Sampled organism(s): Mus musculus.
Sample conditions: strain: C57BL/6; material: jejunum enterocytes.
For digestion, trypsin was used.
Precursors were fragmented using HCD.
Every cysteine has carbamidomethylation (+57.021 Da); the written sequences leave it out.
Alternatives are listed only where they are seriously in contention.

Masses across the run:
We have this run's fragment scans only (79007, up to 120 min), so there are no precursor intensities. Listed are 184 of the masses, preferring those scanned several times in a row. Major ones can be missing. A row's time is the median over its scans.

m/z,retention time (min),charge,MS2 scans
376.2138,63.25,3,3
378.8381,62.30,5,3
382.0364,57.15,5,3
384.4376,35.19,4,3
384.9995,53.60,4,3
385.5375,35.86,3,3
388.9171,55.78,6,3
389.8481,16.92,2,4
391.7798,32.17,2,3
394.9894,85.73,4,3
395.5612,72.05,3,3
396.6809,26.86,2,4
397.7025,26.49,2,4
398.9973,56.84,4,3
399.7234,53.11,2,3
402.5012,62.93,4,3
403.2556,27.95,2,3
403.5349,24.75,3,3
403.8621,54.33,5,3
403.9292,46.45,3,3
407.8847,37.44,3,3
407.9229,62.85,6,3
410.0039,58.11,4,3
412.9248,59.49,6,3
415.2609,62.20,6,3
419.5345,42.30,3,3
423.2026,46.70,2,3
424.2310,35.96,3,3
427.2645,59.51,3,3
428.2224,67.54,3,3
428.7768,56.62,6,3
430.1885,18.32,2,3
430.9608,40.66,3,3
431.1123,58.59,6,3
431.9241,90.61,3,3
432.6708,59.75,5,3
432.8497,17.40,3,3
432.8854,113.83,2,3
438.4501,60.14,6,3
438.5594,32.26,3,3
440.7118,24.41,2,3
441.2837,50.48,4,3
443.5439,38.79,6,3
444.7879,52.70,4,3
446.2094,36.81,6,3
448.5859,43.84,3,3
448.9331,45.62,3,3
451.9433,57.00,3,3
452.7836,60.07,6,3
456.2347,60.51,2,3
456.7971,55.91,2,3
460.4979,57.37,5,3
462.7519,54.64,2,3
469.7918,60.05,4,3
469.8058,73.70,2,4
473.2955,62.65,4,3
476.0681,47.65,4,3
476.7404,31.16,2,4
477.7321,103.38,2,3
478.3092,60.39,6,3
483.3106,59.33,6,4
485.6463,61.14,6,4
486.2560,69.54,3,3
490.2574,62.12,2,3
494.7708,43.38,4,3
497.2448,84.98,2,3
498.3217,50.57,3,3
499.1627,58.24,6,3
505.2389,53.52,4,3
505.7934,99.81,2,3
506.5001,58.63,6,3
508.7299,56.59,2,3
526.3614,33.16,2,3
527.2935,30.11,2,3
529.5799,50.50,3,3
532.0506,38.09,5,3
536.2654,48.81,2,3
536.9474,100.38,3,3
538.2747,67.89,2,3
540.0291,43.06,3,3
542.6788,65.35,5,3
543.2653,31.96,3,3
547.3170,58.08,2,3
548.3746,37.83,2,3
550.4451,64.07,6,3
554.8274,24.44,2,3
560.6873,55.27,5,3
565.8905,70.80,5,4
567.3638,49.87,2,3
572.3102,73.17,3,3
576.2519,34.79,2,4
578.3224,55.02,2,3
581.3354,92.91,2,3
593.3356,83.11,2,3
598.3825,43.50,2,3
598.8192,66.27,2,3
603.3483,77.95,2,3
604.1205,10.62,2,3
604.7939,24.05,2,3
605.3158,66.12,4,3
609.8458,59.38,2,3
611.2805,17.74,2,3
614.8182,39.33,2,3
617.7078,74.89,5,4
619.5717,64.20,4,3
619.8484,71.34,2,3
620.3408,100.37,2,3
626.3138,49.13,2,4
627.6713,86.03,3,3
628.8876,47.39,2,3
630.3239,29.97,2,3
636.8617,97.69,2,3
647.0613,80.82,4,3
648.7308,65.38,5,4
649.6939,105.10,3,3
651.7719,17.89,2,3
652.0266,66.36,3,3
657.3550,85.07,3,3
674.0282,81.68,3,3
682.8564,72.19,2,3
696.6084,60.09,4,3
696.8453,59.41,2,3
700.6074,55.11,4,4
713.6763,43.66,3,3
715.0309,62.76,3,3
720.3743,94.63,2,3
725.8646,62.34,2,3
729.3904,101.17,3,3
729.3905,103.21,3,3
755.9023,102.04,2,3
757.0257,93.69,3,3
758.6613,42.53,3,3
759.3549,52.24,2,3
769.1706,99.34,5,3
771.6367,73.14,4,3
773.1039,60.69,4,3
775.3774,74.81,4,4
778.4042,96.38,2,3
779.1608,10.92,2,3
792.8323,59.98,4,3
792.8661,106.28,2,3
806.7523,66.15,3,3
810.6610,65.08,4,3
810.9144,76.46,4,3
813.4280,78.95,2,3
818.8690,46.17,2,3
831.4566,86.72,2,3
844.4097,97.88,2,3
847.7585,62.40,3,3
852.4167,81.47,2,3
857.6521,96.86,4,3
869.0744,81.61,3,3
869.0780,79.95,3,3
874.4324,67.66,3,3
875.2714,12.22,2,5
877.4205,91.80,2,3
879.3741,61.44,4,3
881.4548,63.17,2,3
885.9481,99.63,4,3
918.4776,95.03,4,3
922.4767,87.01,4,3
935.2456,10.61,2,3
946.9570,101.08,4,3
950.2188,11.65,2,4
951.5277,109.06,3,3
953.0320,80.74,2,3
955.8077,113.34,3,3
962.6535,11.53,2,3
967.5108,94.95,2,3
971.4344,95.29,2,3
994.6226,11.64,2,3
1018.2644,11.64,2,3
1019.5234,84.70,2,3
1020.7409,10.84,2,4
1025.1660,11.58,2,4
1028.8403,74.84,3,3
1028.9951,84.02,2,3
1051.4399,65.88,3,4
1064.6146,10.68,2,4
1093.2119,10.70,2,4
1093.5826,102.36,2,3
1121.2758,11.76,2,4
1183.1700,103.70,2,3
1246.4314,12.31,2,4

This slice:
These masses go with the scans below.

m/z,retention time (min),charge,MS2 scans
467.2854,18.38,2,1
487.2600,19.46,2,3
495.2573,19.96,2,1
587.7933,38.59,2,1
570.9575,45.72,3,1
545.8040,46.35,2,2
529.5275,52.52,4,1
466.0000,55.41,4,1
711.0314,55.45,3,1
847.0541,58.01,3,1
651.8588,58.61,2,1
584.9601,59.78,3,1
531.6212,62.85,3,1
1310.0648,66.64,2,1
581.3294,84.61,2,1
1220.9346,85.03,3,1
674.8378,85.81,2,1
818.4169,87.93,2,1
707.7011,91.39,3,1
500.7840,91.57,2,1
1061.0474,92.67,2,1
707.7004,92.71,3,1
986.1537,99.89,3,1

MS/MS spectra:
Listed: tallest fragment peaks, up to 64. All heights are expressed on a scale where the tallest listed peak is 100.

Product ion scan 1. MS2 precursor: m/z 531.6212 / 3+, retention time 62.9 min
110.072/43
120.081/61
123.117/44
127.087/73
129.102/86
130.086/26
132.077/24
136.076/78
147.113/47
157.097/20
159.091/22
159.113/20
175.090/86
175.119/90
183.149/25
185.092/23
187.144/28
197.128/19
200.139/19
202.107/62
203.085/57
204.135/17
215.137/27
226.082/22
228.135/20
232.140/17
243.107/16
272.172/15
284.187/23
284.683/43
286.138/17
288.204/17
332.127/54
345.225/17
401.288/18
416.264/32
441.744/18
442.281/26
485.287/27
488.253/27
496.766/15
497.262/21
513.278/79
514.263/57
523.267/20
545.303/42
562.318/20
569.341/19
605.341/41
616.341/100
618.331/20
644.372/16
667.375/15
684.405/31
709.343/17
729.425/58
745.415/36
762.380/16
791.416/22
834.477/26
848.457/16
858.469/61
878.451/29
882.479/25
Rank 1: NQNLLQHTQDLLR
Chance of being right: 99%
Other contenders: n/a
Annotation: y1+ = 175.119, y2+ = 288.204, y3+ = 401.288, y5+ = 644.372, y6+ = 745.415, y7+ = 882.479, y7++ = 441.744, y9++ = 562.318, b2+ = 243.107, y8-H2O++ = 496.766, y8-NH3++ = 497.262, y11-NH3++ = 667.375, b2-NH3+ = 226.082, immonium H = 110.072

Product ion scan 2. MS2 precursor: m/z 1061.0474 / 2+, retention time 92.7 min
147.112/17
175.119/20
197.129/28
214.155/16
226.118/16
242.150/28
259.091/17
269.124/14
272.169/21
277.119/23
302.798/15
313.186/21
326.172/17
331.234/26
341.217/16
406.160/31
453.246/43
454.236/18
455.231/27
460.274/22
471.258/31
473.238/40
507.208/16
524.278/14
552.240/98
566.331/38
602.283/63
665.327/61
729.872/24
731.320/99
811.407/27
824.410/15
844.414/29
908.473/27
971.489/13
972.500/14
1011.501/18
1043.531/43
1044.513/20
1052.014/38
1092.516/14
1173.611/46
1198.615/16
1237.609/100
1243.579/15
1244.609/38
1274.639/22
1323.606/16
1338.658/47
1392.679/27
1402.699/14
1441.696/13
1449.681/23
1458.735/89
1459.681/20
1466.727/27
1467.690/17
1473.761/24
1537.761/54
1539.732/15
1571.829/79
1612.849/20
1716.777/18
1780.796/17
Rank 1: ALQGTIAQTPETVM[+15.9949]QFLEK
Chance of being right: 99%
Other contenders: n/a
Annotation: y1+ = 147.112, y6+ = 811.407, y8+ = 1011.501, y10+ = 1237.609, y11+ = 1338.658, y12+ = 1466.727, y13+ = 1537.761, b3+ = 313.186, b5+ = 471.258, y10-CH4SO+ = 1173.611, y12-NH3+ = 1449.681, y13-CH4SO+ = 1473.761, b5-H2O+ = 453.246, b5-NH3+ = 454.236, b6-H2O+ = 566.331

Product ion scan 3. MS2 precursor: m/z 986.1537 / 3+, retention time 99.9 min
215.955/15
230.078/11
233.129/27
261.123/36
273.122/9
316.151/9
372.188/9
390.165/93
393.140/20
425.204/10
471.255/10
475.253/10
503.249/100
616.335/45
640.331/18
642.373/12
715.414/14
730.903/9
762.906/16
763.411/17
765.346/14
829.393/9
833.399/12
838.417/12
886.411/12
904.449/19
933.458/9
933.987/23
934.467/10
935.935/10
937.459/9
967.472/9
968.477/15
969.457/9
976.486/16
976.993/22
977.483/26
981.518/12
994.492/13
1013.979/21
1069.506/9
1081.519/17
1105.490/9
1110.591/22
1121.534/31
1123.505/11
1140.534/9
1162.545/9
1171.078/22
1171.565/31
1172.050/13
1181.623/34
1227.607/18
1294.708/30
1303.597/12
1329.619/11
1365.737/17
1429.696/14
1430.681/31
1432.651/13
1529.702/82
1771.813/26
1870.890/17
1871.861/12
Rank 1: [+26.0157]-YAELLVSQGVVNQPEYEEEISKYDK
Chance of being right: 90%
Other contenders: n/a
Annotation: y3+ = 425.204, y5+ = 640.331, y9+ = 1140.534, y10+ = 1303.597, y11+ = 1432.651, y12+ = 1529.702, y12++ = 765.346, y13++ = 829.393, y14+ = 1771.813, y14++ = 886.411, y15+ = 1870.890, y15++ = 935.935, y17++ = 1013.979, y19++ = 1121.534, y20++ = 1171.078, y21++ = 1227.607, b2+ = 261.123, b3+ = 390.165, b4+ = 503.249, b5+ = 616.335, b6+ = 715.414, y8-NH3+ = 994.492, y9-NH3+ = 1123.505, y16-H2O++ = 976.486, y18-NH3++ = 1069.506, y20-NH3++ = 1162.545, a2+ = 233.129, a4+ = 475.253, int SQG = 273.122, int VSQG = 372.188, y16-H2O++ isotope = 976.993

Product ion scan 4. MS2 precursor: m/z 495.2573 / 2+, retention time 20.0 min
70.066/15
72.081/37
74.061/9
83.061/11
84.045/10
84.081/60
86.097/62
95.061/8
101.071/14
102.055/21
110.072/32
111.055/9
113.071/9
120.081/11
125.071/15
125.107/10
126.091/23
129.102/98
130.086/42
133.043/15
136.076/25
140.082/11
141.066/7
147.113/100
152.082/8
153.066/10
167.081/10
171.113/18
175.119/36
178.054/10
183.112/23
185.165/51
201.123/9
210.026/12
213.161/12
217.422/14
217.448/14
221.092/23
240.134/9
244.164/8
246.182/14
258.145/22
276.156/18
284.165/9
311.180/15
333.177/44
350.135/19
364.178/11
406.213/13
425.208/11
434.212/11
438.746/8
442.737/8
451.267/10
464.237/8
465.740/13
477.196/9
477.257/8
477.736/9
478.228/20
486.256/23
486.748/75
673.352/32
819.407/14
Rank 1: [+42.0106]-KGQEVCVK
Chance of being right: 85%
Other contenders: K[+42.0106]GQEVCVK, 5%
The doubt is over which residue is modified.
Annotation, assuming the first: y1+ = 147.113, y2+ = 246.182, y3+ = 406.213, y7+ = 819.407, b1+ = 171.113, y1-H2O+ = 129.102, y1-NH3+ = 130.086, precursor-H2O++ = 486.256, precursor-NH3++ = 486.748, immonium V = 72.081, immonium E-H2O = 84.045, immonium K-NH3 = 84.081, immonium Q = 101.071, immonium E = 102.055, immonium C(cam) = 133.043

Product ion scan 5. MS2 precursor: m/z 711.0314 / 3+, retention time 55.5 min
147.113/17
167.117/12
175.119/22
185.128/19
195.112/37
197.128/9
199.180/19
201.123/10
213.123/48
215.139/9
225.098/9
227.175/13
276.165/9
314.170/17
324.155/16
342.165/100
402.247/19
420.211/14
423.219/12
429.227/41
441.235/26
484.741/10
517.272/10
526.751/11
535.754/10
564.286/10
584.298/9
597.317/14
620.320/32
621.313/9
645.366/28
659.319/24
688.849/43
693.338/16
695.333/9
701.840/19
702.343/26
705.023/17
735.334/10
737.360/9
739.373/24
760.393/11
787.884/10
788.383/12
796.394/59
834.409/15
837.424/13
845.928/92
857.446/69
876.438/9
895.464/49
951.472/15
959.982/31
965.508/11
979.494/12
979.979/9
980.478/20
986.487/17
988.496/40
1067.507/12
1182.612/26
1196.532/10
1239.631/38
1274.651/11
Rank 1: [+42.0106]-LGEVVNTHGPVEPDKDNIR
Chance of being right: 75%
Other contenders: n/a
Annotation: y1+ = 175.119, y3+ = 402.247, y4+ = 517.272, y5+ = 645.366, y6+ = 760.393, y7+ = 857.446, y7++ = 429.227, y8+ = 986.487, y10+ = 1182.612, y11+ = 1239.631, y11++ = 620.320, y12++ = 688.849, y13++ = 739.373, y14++ = 796.394, y15++ = 845.928, y16++ = 895.464, y17++ = 959.982, y18++ = 988.496, b2+ = 213.123, b3+ = 342.165, b4+ = 441.235, y8-H2O++ = 484.741, y14-NH3++ = 787.884, y17-NH3++ = 951.472, y18-H2O++ = 979.494, y18-NH3++ = 979.979, b2-H2O+ = 195.112, b3-H2O+ = 324.155, b4-H2O+ = 423.219, a2+ = 185.128, a3+ = 314.170, precursor-H2O+++ = 705.023, int PV = 197.128, y14-NH3++ isotope = 788.383, y18-NH3++ isotope = 980.478

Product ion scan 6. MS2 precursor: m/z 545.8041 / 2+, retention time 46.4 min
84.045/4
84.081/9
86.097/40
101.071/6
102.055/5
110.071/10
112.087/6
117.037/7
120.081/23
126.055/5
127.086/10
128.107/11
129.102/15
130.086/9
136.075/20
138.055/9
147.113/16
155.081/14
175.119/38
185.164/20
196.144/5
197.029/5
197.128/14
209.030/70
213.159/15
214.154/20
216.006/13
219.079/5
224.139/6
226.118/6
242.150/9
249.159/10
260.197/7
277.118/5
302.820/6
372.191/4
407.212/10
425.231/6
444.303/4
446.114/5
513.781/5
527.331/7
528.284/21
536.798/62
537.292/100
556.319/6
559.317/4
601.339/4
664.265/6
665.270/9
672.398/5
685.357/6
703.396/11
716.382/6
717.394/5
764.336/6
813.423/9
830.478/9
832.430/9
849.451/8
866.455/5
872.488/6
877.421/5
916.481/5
Rank 1: QLFEELRR
Chance of being right: 75%
Other contenders: n/a
Annotation: y1+ = 175.119, y3+ = 444.303, y6+ = 849.451, y6++ = 425.231, b2+ = 242.150, b7+ = 916.481, y4-NH3+ = 556.319, y5-NH3+ = 685.357, y6-NH3+ = 832.430, b2-H2O+ = 224.139, b3-NH3+ = 372.191, a1+ = 101.071, a2+ = 214.154, precursor-H2O++ = 536.798, precursor-NH3++ = 537.292, int FE = 277.118, immonium E-H2O = 84.045, immonium L/I = 86.097, immonium E = 102.055, immonium R-NH3 = 112.087, immonium F = 120.081

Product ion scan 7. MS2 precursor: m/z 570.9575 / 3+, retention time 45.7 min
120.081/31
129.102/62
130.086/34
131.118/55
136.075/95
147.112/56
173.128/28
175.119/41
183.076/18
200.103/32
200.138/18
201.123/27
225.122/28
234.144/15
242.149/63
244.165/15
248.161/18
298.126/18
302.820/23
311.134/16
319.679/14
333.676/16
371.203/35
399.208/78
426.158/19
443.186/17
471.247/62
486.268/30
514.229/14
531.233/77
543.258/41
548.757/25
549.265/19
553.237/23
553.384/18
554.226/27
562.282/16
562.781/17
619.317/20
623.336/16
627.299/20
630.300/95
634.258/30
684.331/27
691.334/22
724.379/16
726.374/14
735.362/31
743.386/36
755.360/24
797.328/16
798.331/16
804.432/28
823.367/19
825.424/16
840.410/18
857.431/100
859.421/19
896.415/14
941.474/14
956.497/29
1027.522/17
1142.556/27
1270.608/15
Rank 1: LQAQQDAVNIVCHSK
Chance of being right: 99%
Other contenders: n/a
Annotation: y1+ = 147.112, y2+ = 234.144, y3+ = 371.203, y4+ = 531.233, y5+ = 630.300, y6+ = 743.386, y7+ = 857.431, y8+ = 956.497, y9+ = 1027.522, y10+ = 1142.556, y11+ = 1270.608, y13++ = 735.362, b2+ = 242.149, b6+ = 684.331, b7+ = 755.360, y1-H2O+ = 129.102, y1-NH3+ = 130.086, y7-NH3+ = 840.410, y10-H2O++ = 562.781, y11-NH3++ = 627.299, y12-NH3++ = 691.334, b2-NH3+ = 225.122, int QA = 200.103, int AQQD = 443.186

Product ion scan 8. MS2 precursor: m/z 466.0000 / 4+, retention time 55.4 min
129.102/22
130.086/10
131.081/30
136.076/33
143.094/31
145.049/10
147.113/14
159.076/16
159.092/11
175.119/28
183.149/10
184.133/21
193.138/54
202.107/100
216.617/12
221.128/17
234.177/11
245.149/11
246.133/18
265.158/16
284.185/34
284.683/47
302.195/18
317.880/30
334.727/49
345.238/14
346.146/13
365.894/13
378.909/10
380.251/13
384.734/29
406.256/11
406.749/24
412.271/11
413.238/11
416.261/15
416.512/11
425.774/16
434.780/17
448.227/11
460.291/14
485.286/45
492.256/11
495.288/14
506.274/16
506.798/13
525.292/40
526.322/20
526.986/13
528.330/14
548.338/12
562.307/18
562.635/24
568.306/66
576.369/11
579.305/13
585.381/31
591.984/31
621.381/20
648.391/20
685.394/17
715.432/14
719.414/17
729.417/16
Rank 1: SAEIRDAETTLTELRR
Chance of being right: 90%
Other contenders: n/a
Annotation: y1+ = 175.119, y8++ = 495.288, y13+++ = 525.292, y14+++ = 568.306, y15+++ = 591.984, b2+ = 159.076, a2+ = 131.081

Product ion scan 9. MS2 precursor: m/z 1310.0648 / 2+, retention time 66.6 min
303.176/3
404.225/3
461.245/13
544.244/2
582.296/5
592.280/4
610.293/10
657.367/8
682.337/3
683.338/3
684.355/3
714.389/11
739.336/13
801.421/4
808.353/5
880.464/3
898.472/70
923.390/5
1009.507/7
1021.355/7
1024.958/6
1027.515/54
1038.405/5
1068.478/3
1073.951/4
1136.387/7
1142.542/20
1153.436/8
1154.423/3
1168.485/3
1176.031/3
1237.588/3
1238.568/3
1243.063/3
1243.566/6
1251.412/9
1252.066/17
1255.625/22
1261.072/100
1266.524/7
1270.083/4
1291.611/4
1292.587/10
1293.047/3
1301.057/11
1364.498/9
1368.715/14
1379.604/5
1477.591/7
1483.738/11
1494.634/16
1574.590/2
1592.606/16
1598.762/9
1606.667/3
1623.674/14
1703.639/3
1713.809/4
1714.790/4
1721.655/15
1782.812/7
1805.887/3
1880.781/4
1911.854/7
Rank 1: GLNTSHES[+79.9663]DDDILDEPSGPVGTQR
Chance of being right: 99%
Other contenders: n/a
Annotation: y2+ = 303.176, y3+ = 404.225, y4+ = 461.245, y6+ = 657.367, y7+ = 714.389, y8+ = 801.421, y9+ = 898.472, y10+ = 1027.515, y11+ = 1142.542, y12+ = 1255.625, y13+ = 1368.715, y14+ = 1483.738, y15+ = 1598.762, y17+ = 1880.781, y19++ = 1073.951, b6+ = 610.293, b7+ = 739.336, b9+ = 1021.355, b10+ = 1136.387, b11+ = 1251.412, b12+ = 1364.498, b13+ = 1477.591, b14+ = 1592.606, b15+ = 1721.655, y9-H2O+ = 880.464, y10-H2O+ = 1009.507, y17-H3PO4+ = 1782.812, y18-H3PO4+ = 1911.854, y19-H3PO4++ = 1024.958, y20-H3PO4++ = 1068.478, y22-H3PO4++ = 1176.031, b6-H2O+ = 592.280, b8-H3PO4+ = 808.353, b9-H3PO4+ = 923.390, b10-H3PO4+ = 1038.405, b11-H3PO4+ = 1153.436, b12-H3PO4+ = 1266.524, b13-H3PO4+ = 1379.604, b14-H3PO4+ = 1494.634, b14-H2O+ = 1574.590, b15-H3PO4+ = 1623.674, b15-H2O+ = 1703.639, a6+ = 582.296, precursor-H3PO4++ = 1261.072, precursor-H2O++ = 1301.057

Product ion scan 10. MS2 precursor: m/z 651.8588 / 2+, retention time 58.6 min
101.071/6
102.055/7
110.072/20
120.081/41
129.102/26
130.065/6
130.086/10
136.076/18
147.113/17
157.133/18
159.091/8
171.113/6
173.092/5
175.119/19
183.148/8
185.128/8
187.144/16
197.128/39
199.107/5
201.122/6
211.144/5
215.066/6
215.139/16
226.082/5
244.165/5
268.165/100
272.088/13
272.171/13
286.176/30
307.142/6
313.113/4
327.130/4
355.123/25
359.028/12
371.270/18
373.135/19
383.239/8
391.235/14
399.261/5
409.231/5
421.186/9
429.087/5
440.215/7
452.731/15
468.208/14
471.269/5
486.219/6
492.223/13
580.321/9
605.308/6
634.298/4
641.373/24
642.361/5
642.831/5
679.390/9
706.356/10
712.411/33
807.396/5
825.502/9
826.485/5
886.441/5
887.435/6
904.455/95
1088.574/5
Rank 1: LTAIPTTIANCK
Chance of being right: 99%
Other contenders: n/a
Annotation: y1+ = 147.113, y2+ = 307.142, y3+ = 421.186, y4+ = 492.223, y5+ = 605.308, y6+ = 706.356, y7+ = 807.396, y8+ = 904.455, y8++ = 452.731, y10+ = 1088.574, b2+ = 215.139, b3+ = 286.176, b4+ = 399.261, y1-H2O+ = 129.102, y1-NH3+ = 130.086, y8-H2O+ = 886.441, y8-NH3+ = 887.435, b2-H2O+ = 197.128, b3-H2O+ = 268.165, a2+ = 187.144, int AI-CO = 157.133, int PT-CO = 171.113, int TA = 173.092, int IP-CO = 183.148, int AI = 185.128, int PT = 199.107, int IP = 211.144

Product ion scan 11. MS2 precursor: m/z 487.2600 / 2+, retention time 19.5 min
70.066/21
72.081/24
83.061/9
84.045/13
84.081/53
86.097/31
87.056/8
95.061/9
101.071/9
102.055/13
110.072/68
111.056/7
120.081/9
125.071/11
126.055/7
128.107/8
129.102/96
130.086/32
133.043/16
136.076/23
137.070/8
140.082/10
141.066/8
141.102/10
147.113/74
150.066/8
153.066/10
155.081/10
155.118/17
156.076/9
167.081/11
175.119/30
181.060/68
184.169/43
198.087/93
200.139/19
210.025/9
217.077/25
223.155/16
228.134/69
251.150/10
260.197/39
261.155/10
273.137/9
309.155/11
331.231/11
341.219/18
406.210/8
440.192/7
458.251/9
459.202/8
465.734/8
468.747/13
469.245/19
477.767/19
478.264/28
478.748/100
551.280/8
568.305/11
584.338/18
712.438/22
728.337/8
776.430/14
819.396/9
Compared with scan 4, the neutral mass is about 15.99 Da lighter. Recurring here: scan 4's y1+, y3+ and y7+. Shifted by that mass: that scan's b1+ to 155.118.
Rank 1: [+26.0157]-KGQEVCVK
Chance of being right: 80%
Other contenders: n/a
Annotation: y1+ = 147.113, y3+ = 406.210, y7+ = 819.396, b1+ = 155.118, b4+ = 469.245, b5+ = 568.305, b6+ = 728.337, y1-H2O+ = 129.102, y1-NH3+ = 130.086, y5-NH3++ = 309.155, b5-NH3+ = 551.280, precursor-H2O++ = 478.264, precursor-NH3++ = 478.748, immonium V = 72.081, immonium E-H2O = 84.045, immonium K-NH3 = 84.081, immonium Q = 101.071, immonium E = 102.055, immonium C(cam) = 133.043

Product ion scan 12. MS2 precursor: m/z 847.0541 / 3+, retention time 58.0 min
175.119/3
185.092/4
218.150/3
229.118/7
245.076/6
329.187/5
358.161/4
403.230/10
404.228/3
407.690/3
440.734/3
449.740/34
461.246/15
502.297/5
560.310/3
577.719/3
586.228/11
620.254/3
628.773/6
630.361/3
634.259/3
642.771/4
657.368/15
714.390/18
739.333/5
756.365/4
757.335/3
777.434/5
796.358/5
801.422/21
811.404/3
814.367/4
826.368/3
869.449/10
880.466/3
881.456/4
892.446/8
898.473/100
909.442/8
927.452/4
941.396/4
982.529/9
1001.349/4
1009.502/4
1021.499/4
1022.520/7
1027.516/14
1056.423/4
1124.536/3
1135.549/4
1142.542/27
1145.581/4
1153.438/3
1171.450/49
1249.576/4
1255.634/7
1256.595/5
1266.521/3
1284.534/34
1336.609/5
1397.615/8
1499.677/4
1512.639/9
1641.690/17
Against scan 9, this peptide measures about 79.97 Da lighter. Shared peaks include scan 9's y4+, y6+, y7+, y8+, y9+, y10+, y11+ and y12+. Shifted by that mass: that scan's b9+ to 941.396, b10+ to 1056.423, b11+ to 1171.450, b12+ to 1284.534, b13+ to 1397.615.
Rank 1: GLNTSHESDDDILDEPSGPVGTQR
Chance of being right: 99%
Other contenders: n/a
Annotation: y1+ = 175.119, y3+ = 404.228, y4+ = 461.246, y5+ = 560.310, y6+ = 657.368, y6++ = 329.187, y7+ = 714.390, y8+ = 801.422, y9+ = 898.473, y9++ = 449.740, y10+ = 1027.516, y11+ = 1142.542, y12+ = 1255.634, b7+ = 739.333, b8+ = 826.368, b9+ = 941.396, b10+ = 1056.423, b11+ = 1171.450, b11++ = 586.228, b12+ = 1284.534, b12++ = 642.771, b13+ = 1397.615, b14+ = 1512.639, b15+ = 1641.690, y9-H2O+ = 880.466, y9-NH3+ = 881.456, y9-H2O++ = 440.734, y10-H2O+ = 1009.502, y11-H2O+ = 1124.536, b11-H2O+ = 1153.438, b11-NH3++ = 577.719, b12-H2O+ = 1266.521, b12-NH3++ = 634.259, int PS = 185.092, int DI = 229.118, int DE = 245.076, int LDE = 358.161

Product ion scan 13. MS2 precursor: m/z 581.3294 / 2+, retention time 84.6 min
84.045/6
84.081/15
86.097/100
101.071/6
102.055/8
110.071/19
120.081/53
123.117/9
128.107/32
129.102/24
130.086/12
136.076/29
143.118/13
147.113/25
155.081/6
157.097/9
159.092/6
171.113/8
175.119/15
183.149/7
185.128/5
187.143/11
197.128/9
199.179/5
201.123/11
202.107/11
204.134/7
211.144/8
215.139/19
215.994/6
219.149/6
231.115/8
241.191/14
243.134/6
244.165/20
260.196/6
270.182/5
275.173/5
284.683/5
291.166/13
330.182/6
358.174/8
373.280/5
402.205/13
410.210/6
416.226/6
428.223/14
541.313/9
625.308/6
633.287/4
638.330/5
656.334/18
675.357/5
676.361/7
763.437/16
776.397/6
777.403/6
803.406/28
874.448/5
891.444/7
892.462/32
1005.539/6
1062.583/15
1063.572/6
Rank 1: VGIENFELLK
Chance of being right: 99%
Other contenders: n/a
Annotation: y1+ = 147.113, y2+ = 260.196, y3+ = 373.280, y6+ = 763.437, y9+ = 1062.583, b2+ = 157.097, b3+ = 270.182, y1-NH3+ = 130.086, a2+ = 129.102, immonium E-H2O = 84.045, immonium K-NH3 = 84.081, immonium L/I = 86.097, immonium E = 102.055, immonium F = 120.081

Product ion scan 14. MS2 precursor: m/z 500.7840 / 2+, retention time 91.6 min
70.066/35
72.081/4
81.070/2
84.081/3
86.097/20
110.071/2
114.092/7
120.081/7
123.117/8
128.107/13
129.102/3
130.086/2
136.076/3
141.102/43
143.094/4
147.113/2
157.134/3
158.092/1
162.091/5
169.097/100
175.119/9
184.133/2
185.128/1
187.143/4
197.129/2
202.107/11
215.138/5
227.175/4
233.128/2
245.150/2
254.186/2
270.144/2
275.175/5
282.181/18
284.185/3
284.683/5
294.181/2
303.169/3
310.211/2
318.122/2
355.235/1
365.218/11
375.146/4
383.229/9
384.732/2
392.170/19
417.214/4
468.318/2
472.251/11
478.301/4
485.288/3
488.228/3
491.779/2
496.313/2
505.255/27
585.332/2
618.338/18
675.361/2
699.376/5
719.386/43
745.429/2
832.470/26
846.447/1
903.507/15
Rank 1: PAITILGCR
Chance of being right: 99%
Other contenders: n/a
Annotation: y1+ = 175.119, y3+ = 392.170, y4+ = 505.255, y5+ = 618.338, y6+ = 719.386, y7+ = 832.470, y8+ = 903.507, b2+ = 169.097, b3+ = 282.181, b4+ = 383.229, b5+ = 496.313, y1-NH3+ = 158.092, y2-NH3+ = 318.122, y3-NH3+ = 375.146, y4-NH3+ = 488.228, b4-H2O+ = 365.218, b5-H2O+ = 478.301, a2+ = 141.102, a3+ = 254.186, a4+ = 355.235, a5+ = 468.318, precursor-H2O++ = 491.779, int AI-CO = 157.134, int AI = 185.128, int IT-CO = 187.143, int IT-H2O = 197.129, int IT = 215.138, int IL = 227.175, immonium P = 70.066, immonium L/I = 86.097

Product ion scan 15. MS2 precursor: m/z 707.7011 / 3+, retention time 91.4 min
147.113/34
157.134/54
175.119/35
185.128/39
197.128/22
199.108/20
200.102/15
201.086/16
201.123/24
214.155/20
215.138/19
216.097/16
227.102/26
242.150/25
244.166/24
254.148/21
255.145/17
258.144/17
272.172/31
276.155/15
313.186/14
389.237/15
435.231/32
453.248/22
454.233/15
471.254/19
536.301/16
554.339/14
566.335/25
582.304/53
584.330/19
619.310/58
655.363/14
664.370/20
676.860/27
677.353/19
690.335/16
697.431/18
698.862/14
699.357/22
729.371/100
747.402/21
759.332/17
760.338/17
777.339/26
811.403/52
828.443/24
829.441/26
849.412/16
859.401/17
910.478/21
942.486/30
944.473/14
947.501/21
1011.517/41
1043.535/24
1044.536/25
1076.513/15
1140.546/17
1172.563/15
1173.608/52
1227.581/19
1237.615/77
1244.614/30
The same neutral mass as scan 2, at another charge. The peaks in common include that scan's b3+, b5+, y1+, y6+, y8+ and y10+.
Rank 1: ALQGTIAQTPETVM[+15.9949]QFLEK
Chance of being right: 99%
Other contenders: n/a
Annotation: y1+ = 147.113, y2+ = 276.155, y3+ = 389.237, y4+ = 536.301, y5+ = 664.370, y6+ = 811.403, y7+ = 910.478, y8+ = 1011.517, y9+ = 1140.546, y10+ = 1237.615, y10++ = 619.310, b2+ = 185.128, b3+ = 313.186, b5+ = 471.254, b6+ = 584.330, y2-H2O+ = 258.144, y6-CH4SO+ = 747.402, y10-CH4SO+ = 1173.608, b5-H2O+ = 453.248, b5-NH3+ = 454.233, b6-H2O+ = 566.335, a2+ = 157.134

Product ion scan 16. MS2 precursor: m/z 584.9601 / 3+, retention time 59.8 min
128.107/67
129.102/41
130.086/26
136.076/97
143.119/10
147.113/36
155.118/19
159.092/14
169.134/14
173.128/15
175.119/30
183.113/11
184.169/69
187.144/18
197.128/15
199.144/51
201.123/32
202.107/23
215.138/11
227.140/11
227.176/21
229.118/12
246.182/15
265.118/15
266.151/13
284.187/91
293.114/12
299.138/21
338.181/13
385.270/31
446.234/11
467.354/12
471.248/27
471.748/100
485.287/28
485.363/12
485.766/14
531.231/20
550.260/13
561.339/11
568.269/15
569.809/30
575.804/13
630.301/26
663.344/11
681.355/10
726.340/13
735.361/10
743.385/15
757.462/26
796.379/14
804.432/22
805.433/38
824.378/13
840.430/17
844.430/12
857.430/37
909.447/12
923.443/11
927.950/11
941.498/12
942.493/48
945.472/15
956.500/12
Against scan 7, the neutral mass is about 42.01 Da heavier. The peaks in common include that scan's y1+, y4+, y5+, y6+, y7+, y8+ and y13++. Moved by the same mass: that scan's b6+ to 726.340.
Rank 1: [+42.0106]-LQAQQDAVNIVCHSK
Chance of being right: 90%
Other contenders: n/a
Annotation: y1+ = 147.113, y4+ = 531.231, y5+ = 630.301, y6+ = 743.385, y7+ = 857.430, y8+ = 956.500, y13++ = 735.361, b6+ = 726.340, y1-H2O+ = 129.102, y1-NH3+ = 130.086, b2-H2O+ = 266.151, a1+ = 128.107

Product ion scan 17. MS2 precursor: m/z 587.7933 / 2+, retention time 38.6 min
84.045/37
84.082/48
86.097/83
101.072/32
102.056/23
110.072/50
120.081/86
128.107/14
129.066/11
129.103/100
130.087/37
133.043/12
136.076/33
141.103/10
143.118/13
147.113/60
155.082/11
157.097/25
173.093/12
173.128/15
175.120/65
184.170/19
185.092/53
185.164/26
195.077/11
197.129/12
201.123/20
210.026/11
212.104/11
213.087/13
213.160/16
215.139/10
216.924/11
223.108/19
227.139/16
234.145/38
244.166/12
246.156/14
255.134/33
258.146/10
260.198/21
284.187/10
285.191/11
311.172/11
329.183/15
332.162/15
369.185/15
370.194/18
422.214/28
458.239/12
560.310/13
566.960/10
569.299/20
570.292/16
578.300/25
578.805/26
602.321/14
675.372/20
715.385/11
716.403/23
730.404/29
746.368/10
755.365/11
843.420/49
Rank 1: SPFPGSPEQTK
Chance of being right: 95%
Other contenders: n/a
Annotation: y1+ = 147.113, y5+ = 602.321, y7+ = 746.368, y8+ = 843.420, y8++ = 422.214, b2+ = 185.092, b3+ = 332.162, y1-H2O+ = 129.103, y1-NH3+ = 130.087, a2+ = 157.097, immonium E-H2O = 84.045, immonium K-NH3 = 84.082, immonium Q = 101.072, immonium E = 102.056, immonium F = 120.081

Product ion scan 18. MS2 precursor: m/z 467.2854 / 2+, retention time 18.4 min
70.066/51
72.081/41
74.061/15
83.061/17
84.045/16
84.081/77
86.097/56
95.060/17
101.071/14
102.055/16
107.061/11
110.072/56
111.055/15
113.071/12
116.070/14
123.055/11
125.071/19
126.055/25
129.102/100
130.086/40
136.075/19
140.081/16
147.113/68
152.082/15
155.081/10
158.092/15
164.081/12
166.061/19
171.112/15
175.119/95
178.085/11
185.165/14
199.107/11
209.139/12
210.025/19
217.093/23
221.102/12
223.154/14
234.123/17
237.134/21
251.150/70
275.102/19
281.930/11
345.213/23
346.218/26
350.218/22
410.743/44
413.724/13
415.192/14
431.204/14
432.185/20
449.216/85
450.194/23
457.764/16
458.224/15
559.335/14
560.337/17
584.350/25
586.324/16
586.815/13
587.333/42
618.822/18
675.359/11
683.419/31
Rank 1: LHVSKPPR
Chance of being right: 98%
Other contenders: n/a
Annotation: y1+ = 175.119, y5+ = 584.350, y6+ = 683.419, y7++ = 410.743, b2+ = 251.150, b3+ = 350.218, y1-NH3+ = 158.092, a2+ = 223.154, immonium P = 70.066, immonium V = 72.081, immonium K-NH3 = 84.081, immonium L/I = 86.097, immonium H = 110.072

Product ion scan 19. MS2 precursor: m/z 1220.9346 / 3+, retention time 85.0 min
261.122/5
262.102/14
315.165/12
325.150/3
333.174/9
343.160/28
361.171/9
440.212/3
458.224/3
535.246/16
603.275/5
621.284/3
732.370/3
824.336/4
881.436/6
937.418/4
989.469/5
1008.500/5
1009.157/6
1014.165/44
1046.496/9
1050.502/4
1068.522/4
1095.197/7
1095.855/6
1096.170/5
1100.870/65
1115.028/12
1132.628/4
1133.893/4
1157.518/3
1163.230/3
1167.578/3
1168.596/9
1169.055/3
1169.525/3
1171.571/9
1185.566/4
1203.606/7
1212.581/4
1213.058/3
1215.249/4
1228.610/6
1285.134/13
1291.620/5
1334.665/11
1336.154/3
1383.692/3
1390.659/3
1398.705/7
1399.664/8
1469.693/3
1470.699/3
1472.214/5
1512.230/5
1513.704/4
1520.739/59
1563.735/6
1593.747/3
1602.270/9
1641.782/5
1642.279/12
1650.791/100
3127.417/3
Rank 1: SSSVPYPFQVNLLHNSEGRQEQILLSSDSASDR
Chance of being right: 99%
Other contenders: n/a
Annotation: y5+ = 535.246, y8+ = 824.336, y9+ = 937.418, y10+ = 1050.502, y16++ = 881.436, y18++ = 989.469, y19++ = 1046.496, y20++ = 1115.028, y21++ = 1171.571, y23++ = 1285.134, y24++ = 1334.665, y25++ = 1398.705, y26++ = 1472.214, y27++ = 1520.739, y28++ = 1602.270, y29++ = 1650.791, y30+++ = 1133.893, b3+ = 262.102, b4+ = 361.171, b5+ = 458.224, b6+ = 621.284, b21++ = 1185.566, y27-NH3++ = 1512.230, y28-NH3++ = 1593.747, y29-H2O++ = 1641.782, y29-NH3++ = 1642.279, b4-H2O+ = 343.160, b5-H2O+ = 440.212, b6-H2O+ = 603.275, a4+ = 333.174, precursor-NH3+++ = 1215.249, int PY = 261.122, int PYPFQV = 732.370

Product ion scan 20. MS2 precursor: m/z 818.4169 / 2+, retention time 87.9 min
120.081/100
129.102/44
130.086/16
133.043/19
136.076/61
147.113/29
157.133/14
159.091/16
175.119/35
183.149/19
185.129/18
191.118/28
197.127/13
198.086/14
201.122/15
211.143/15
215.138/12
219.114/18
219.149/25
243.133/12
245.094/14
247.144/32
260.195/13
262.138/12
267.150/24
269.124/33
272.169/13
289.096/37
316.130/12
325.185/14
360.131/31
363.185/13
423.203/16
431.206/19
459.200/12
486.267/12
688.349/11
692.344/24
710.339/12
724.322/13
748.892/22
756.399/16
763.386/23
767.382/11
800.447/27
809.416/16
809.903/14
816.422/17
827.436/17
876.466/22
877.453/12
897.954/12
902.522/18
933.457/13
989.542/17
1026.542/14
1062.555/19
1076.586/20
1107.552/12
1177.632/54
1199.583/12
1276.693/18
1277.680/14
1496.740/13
Rank 1: AGCAVTSLLASELTKD
Chance of being right: 99%
Other contenders: n/a
Annotation: y2+ = 262.138, y3+ = 363.185, y6+ = 692.344, y7+ = 763.386, y8+ = 876.466, y9+ = 989.542, y10+ = 1076.586, y11+ = 1177.632, y12+ = 1276.693, b3+ = 289.096, b4+ = 360.131, b5+ = 459.200, y9-H2O++ = 486.267, a5+ = 431.206, precursor-H2O++ = 809.416, precursor-NH3++ = 809.903, immonium C(cam) = 133.043

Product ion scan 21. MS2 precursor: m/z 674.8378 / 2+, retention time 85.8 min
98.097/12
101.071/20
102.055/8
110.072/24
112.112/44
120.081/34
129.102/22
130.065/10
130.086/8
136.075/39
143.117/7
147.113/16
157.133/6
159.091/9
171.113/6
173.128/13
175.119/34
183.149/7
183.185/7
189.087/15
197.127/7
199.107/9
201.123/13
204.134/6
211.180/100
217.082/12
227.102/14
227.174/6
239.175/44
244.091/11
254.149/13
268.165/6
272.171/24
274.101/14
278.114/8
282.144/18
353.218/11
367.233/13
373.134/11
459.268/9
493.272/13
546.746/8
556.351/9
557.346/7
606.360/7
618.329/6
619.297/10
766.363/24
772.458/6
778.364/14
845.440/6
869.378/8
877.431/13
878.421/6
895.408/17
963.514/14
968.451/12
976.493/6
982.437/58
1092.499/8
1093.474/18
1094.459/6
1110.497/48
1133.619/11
Rank 1: [+26.0157]-VLQSEFCNAVR
Chance of being right: 60%
Other contenders: n/a
Annotation: y1+ = 175.119, y4+ = 459.268, y5+ = 619.297, y6+ = 766.363, y7+ = 895.408, y8+ = 982.437, y9+ = 1110.497, b2+ = 239.175, b3+ = 367.233, y9-NH3+ = 1093.474, y9-H2O++ = 546.746, a1+ = 98.097, a2+ = 211.180, int AV-CO = 143.117, int AV = 171.113, int SE-CO = 189.087, int SE = 217.082, immonium Q = 101.071, immonium E = 102.055, immonium F = 120.081

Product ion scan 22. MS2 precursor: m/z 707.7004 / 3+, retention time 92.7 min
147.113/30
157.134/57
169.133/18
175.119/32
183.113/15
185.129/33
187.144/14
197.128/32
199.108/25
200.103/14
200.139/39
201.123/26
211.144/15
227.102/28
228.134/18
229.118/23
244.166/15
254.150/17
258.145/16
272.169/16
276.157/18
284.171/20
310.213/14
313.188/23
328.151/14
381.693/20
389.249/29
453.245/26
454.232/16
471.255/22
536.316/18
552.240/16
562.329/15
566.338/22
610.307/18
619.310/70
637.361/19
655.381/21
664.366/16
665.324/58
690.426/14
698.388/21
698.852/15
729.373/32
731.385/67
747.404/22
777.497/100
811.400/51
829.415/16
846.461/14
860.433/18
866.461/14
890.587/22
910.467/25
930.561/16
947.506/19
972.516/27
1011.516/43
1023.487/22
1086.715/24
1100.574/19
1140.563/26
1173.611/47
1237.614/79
The same neutral mass as scan 2, at another charge and at about the same time. Recurring here: that scan's b3+, b5+, y1+, y6+, y8+ and y10+.
Rank 1: ALQGTIAQTPETVM[+15.9949]QFLEK
Chance of being right: 99%
Other contenders: n/a
Annotation: y1+ = 147.113, y2+ = 276.157, y4+ = 536.316, y5+ = 664.366, y6+ = 811.400, y7+ = 910.467, y8+ = 1011.516, y9+ = 1140.563, y10+ = 1237.614, y10++ = 619.310, b2+ = 185.129, b3+ = 313.188, b5+ = 471.255, b7+ = 655.381, y2-H2O+ = 258.145, y6-CH4SO+ = 747.404, y10-CH4SO+ = 1173.611, y10-H2O++ = 610.307, b5-H2O+ = 453.245, b5-NH3+ = 454.232, b6-H2O+ = 566.338, b7-H2O+ = 637.361, b9-H2O+ = 866.461, a2+ = 157.134, int TPE = 328.151

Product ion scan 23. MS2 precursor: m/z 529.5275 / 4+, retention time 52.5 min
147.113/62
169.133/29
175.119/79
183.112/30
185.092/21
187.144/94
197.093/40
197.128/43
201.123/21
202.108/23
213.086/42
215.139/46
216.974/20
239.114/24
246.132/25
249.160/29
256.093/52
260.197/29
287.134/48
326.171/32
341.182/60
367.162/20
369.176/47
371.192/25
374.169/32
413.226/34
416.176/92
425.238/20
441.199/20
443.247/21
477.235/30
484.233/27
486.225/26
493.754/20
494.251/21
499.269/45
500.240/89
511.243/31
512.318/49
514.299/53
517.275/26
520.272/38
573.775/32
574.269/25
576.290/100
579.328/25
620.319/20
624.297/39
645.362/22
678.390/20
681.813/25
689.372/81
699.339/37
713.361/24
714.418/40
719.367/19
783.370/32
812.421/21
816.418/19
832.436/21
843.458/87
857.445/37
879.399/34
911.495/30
Rank 1: [+26.0157]-LGEVVNTHGPVEPDKDNIR
Chance of being right: 85%
Other contenders: n/a
Annotation: y1+ = 175.119, y4+ = 517.275, y5+ = 645.362, y7+ = 857.445, y8++ = 493.754, y11++ = 620.319, b2+ = 197.128, b3+ = 326.171, b4+ = 425.238, y4-NH3+ = 500.240, a2+ = 169.133, y8++ isotope = 494.251

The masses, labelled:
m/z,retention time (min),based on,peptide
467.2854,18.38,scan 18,LHVSKPPR
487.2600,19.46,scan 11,[+26.0157]-KGQEVCVK (uncertain)
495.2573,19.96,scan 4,[+42.0106]-KGQEVCVK (site uncertain)
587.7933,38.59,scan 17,SPFPGSPEQTK
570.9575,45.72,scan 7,LQAQQDAVNIVCHSK
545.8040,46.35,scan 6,QLFEELRR (uncertain)
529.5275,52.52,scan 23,[+26.0157]-LGEVVNTHGPVEPDKDNIR
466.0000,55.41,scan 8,SAEIRDAETTLTELRR
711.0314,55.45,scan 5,[+42.0106]-LGEVVNTHGPVEPDKDNIR (uncertain)
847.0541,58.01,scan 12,GLNTSHESDDDILDEPSGPVGTQR
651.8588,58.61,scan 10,LTAIPTTIANCK
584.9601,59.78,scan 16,[+42.0106]-LQAQQDAVNIVCHSK
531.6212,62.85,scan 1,NQNLLQHTQDLLR
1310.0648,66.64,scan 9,GLNTSHES[+79.9663]DDDILDEPSGPVGTQR
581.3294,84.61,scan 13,VGIENFELLK
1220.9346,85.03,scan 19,SSSVPYPFQVNLLHNSEGRQEQILLSSDSASDR
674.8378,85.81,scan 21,[+26.0157]-VLQSEFCNAVR (uncertain)
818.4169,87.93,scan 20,AGCAVTSLLASELTKD
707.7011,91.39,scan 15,ALQGTIAQTPETVM[+15.9949]QFLEK
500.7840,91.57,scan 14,PAITILGCR
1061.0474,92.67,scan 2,ALQGTIAQTPETVM[+15.9949]QFLEK
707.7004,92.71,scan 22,ALQGTIAQTPETVM[+15.9949]QFLEK
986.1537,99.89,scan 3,[+26.0157]-YAELLVSQGVVNQPEYEEEISKYDK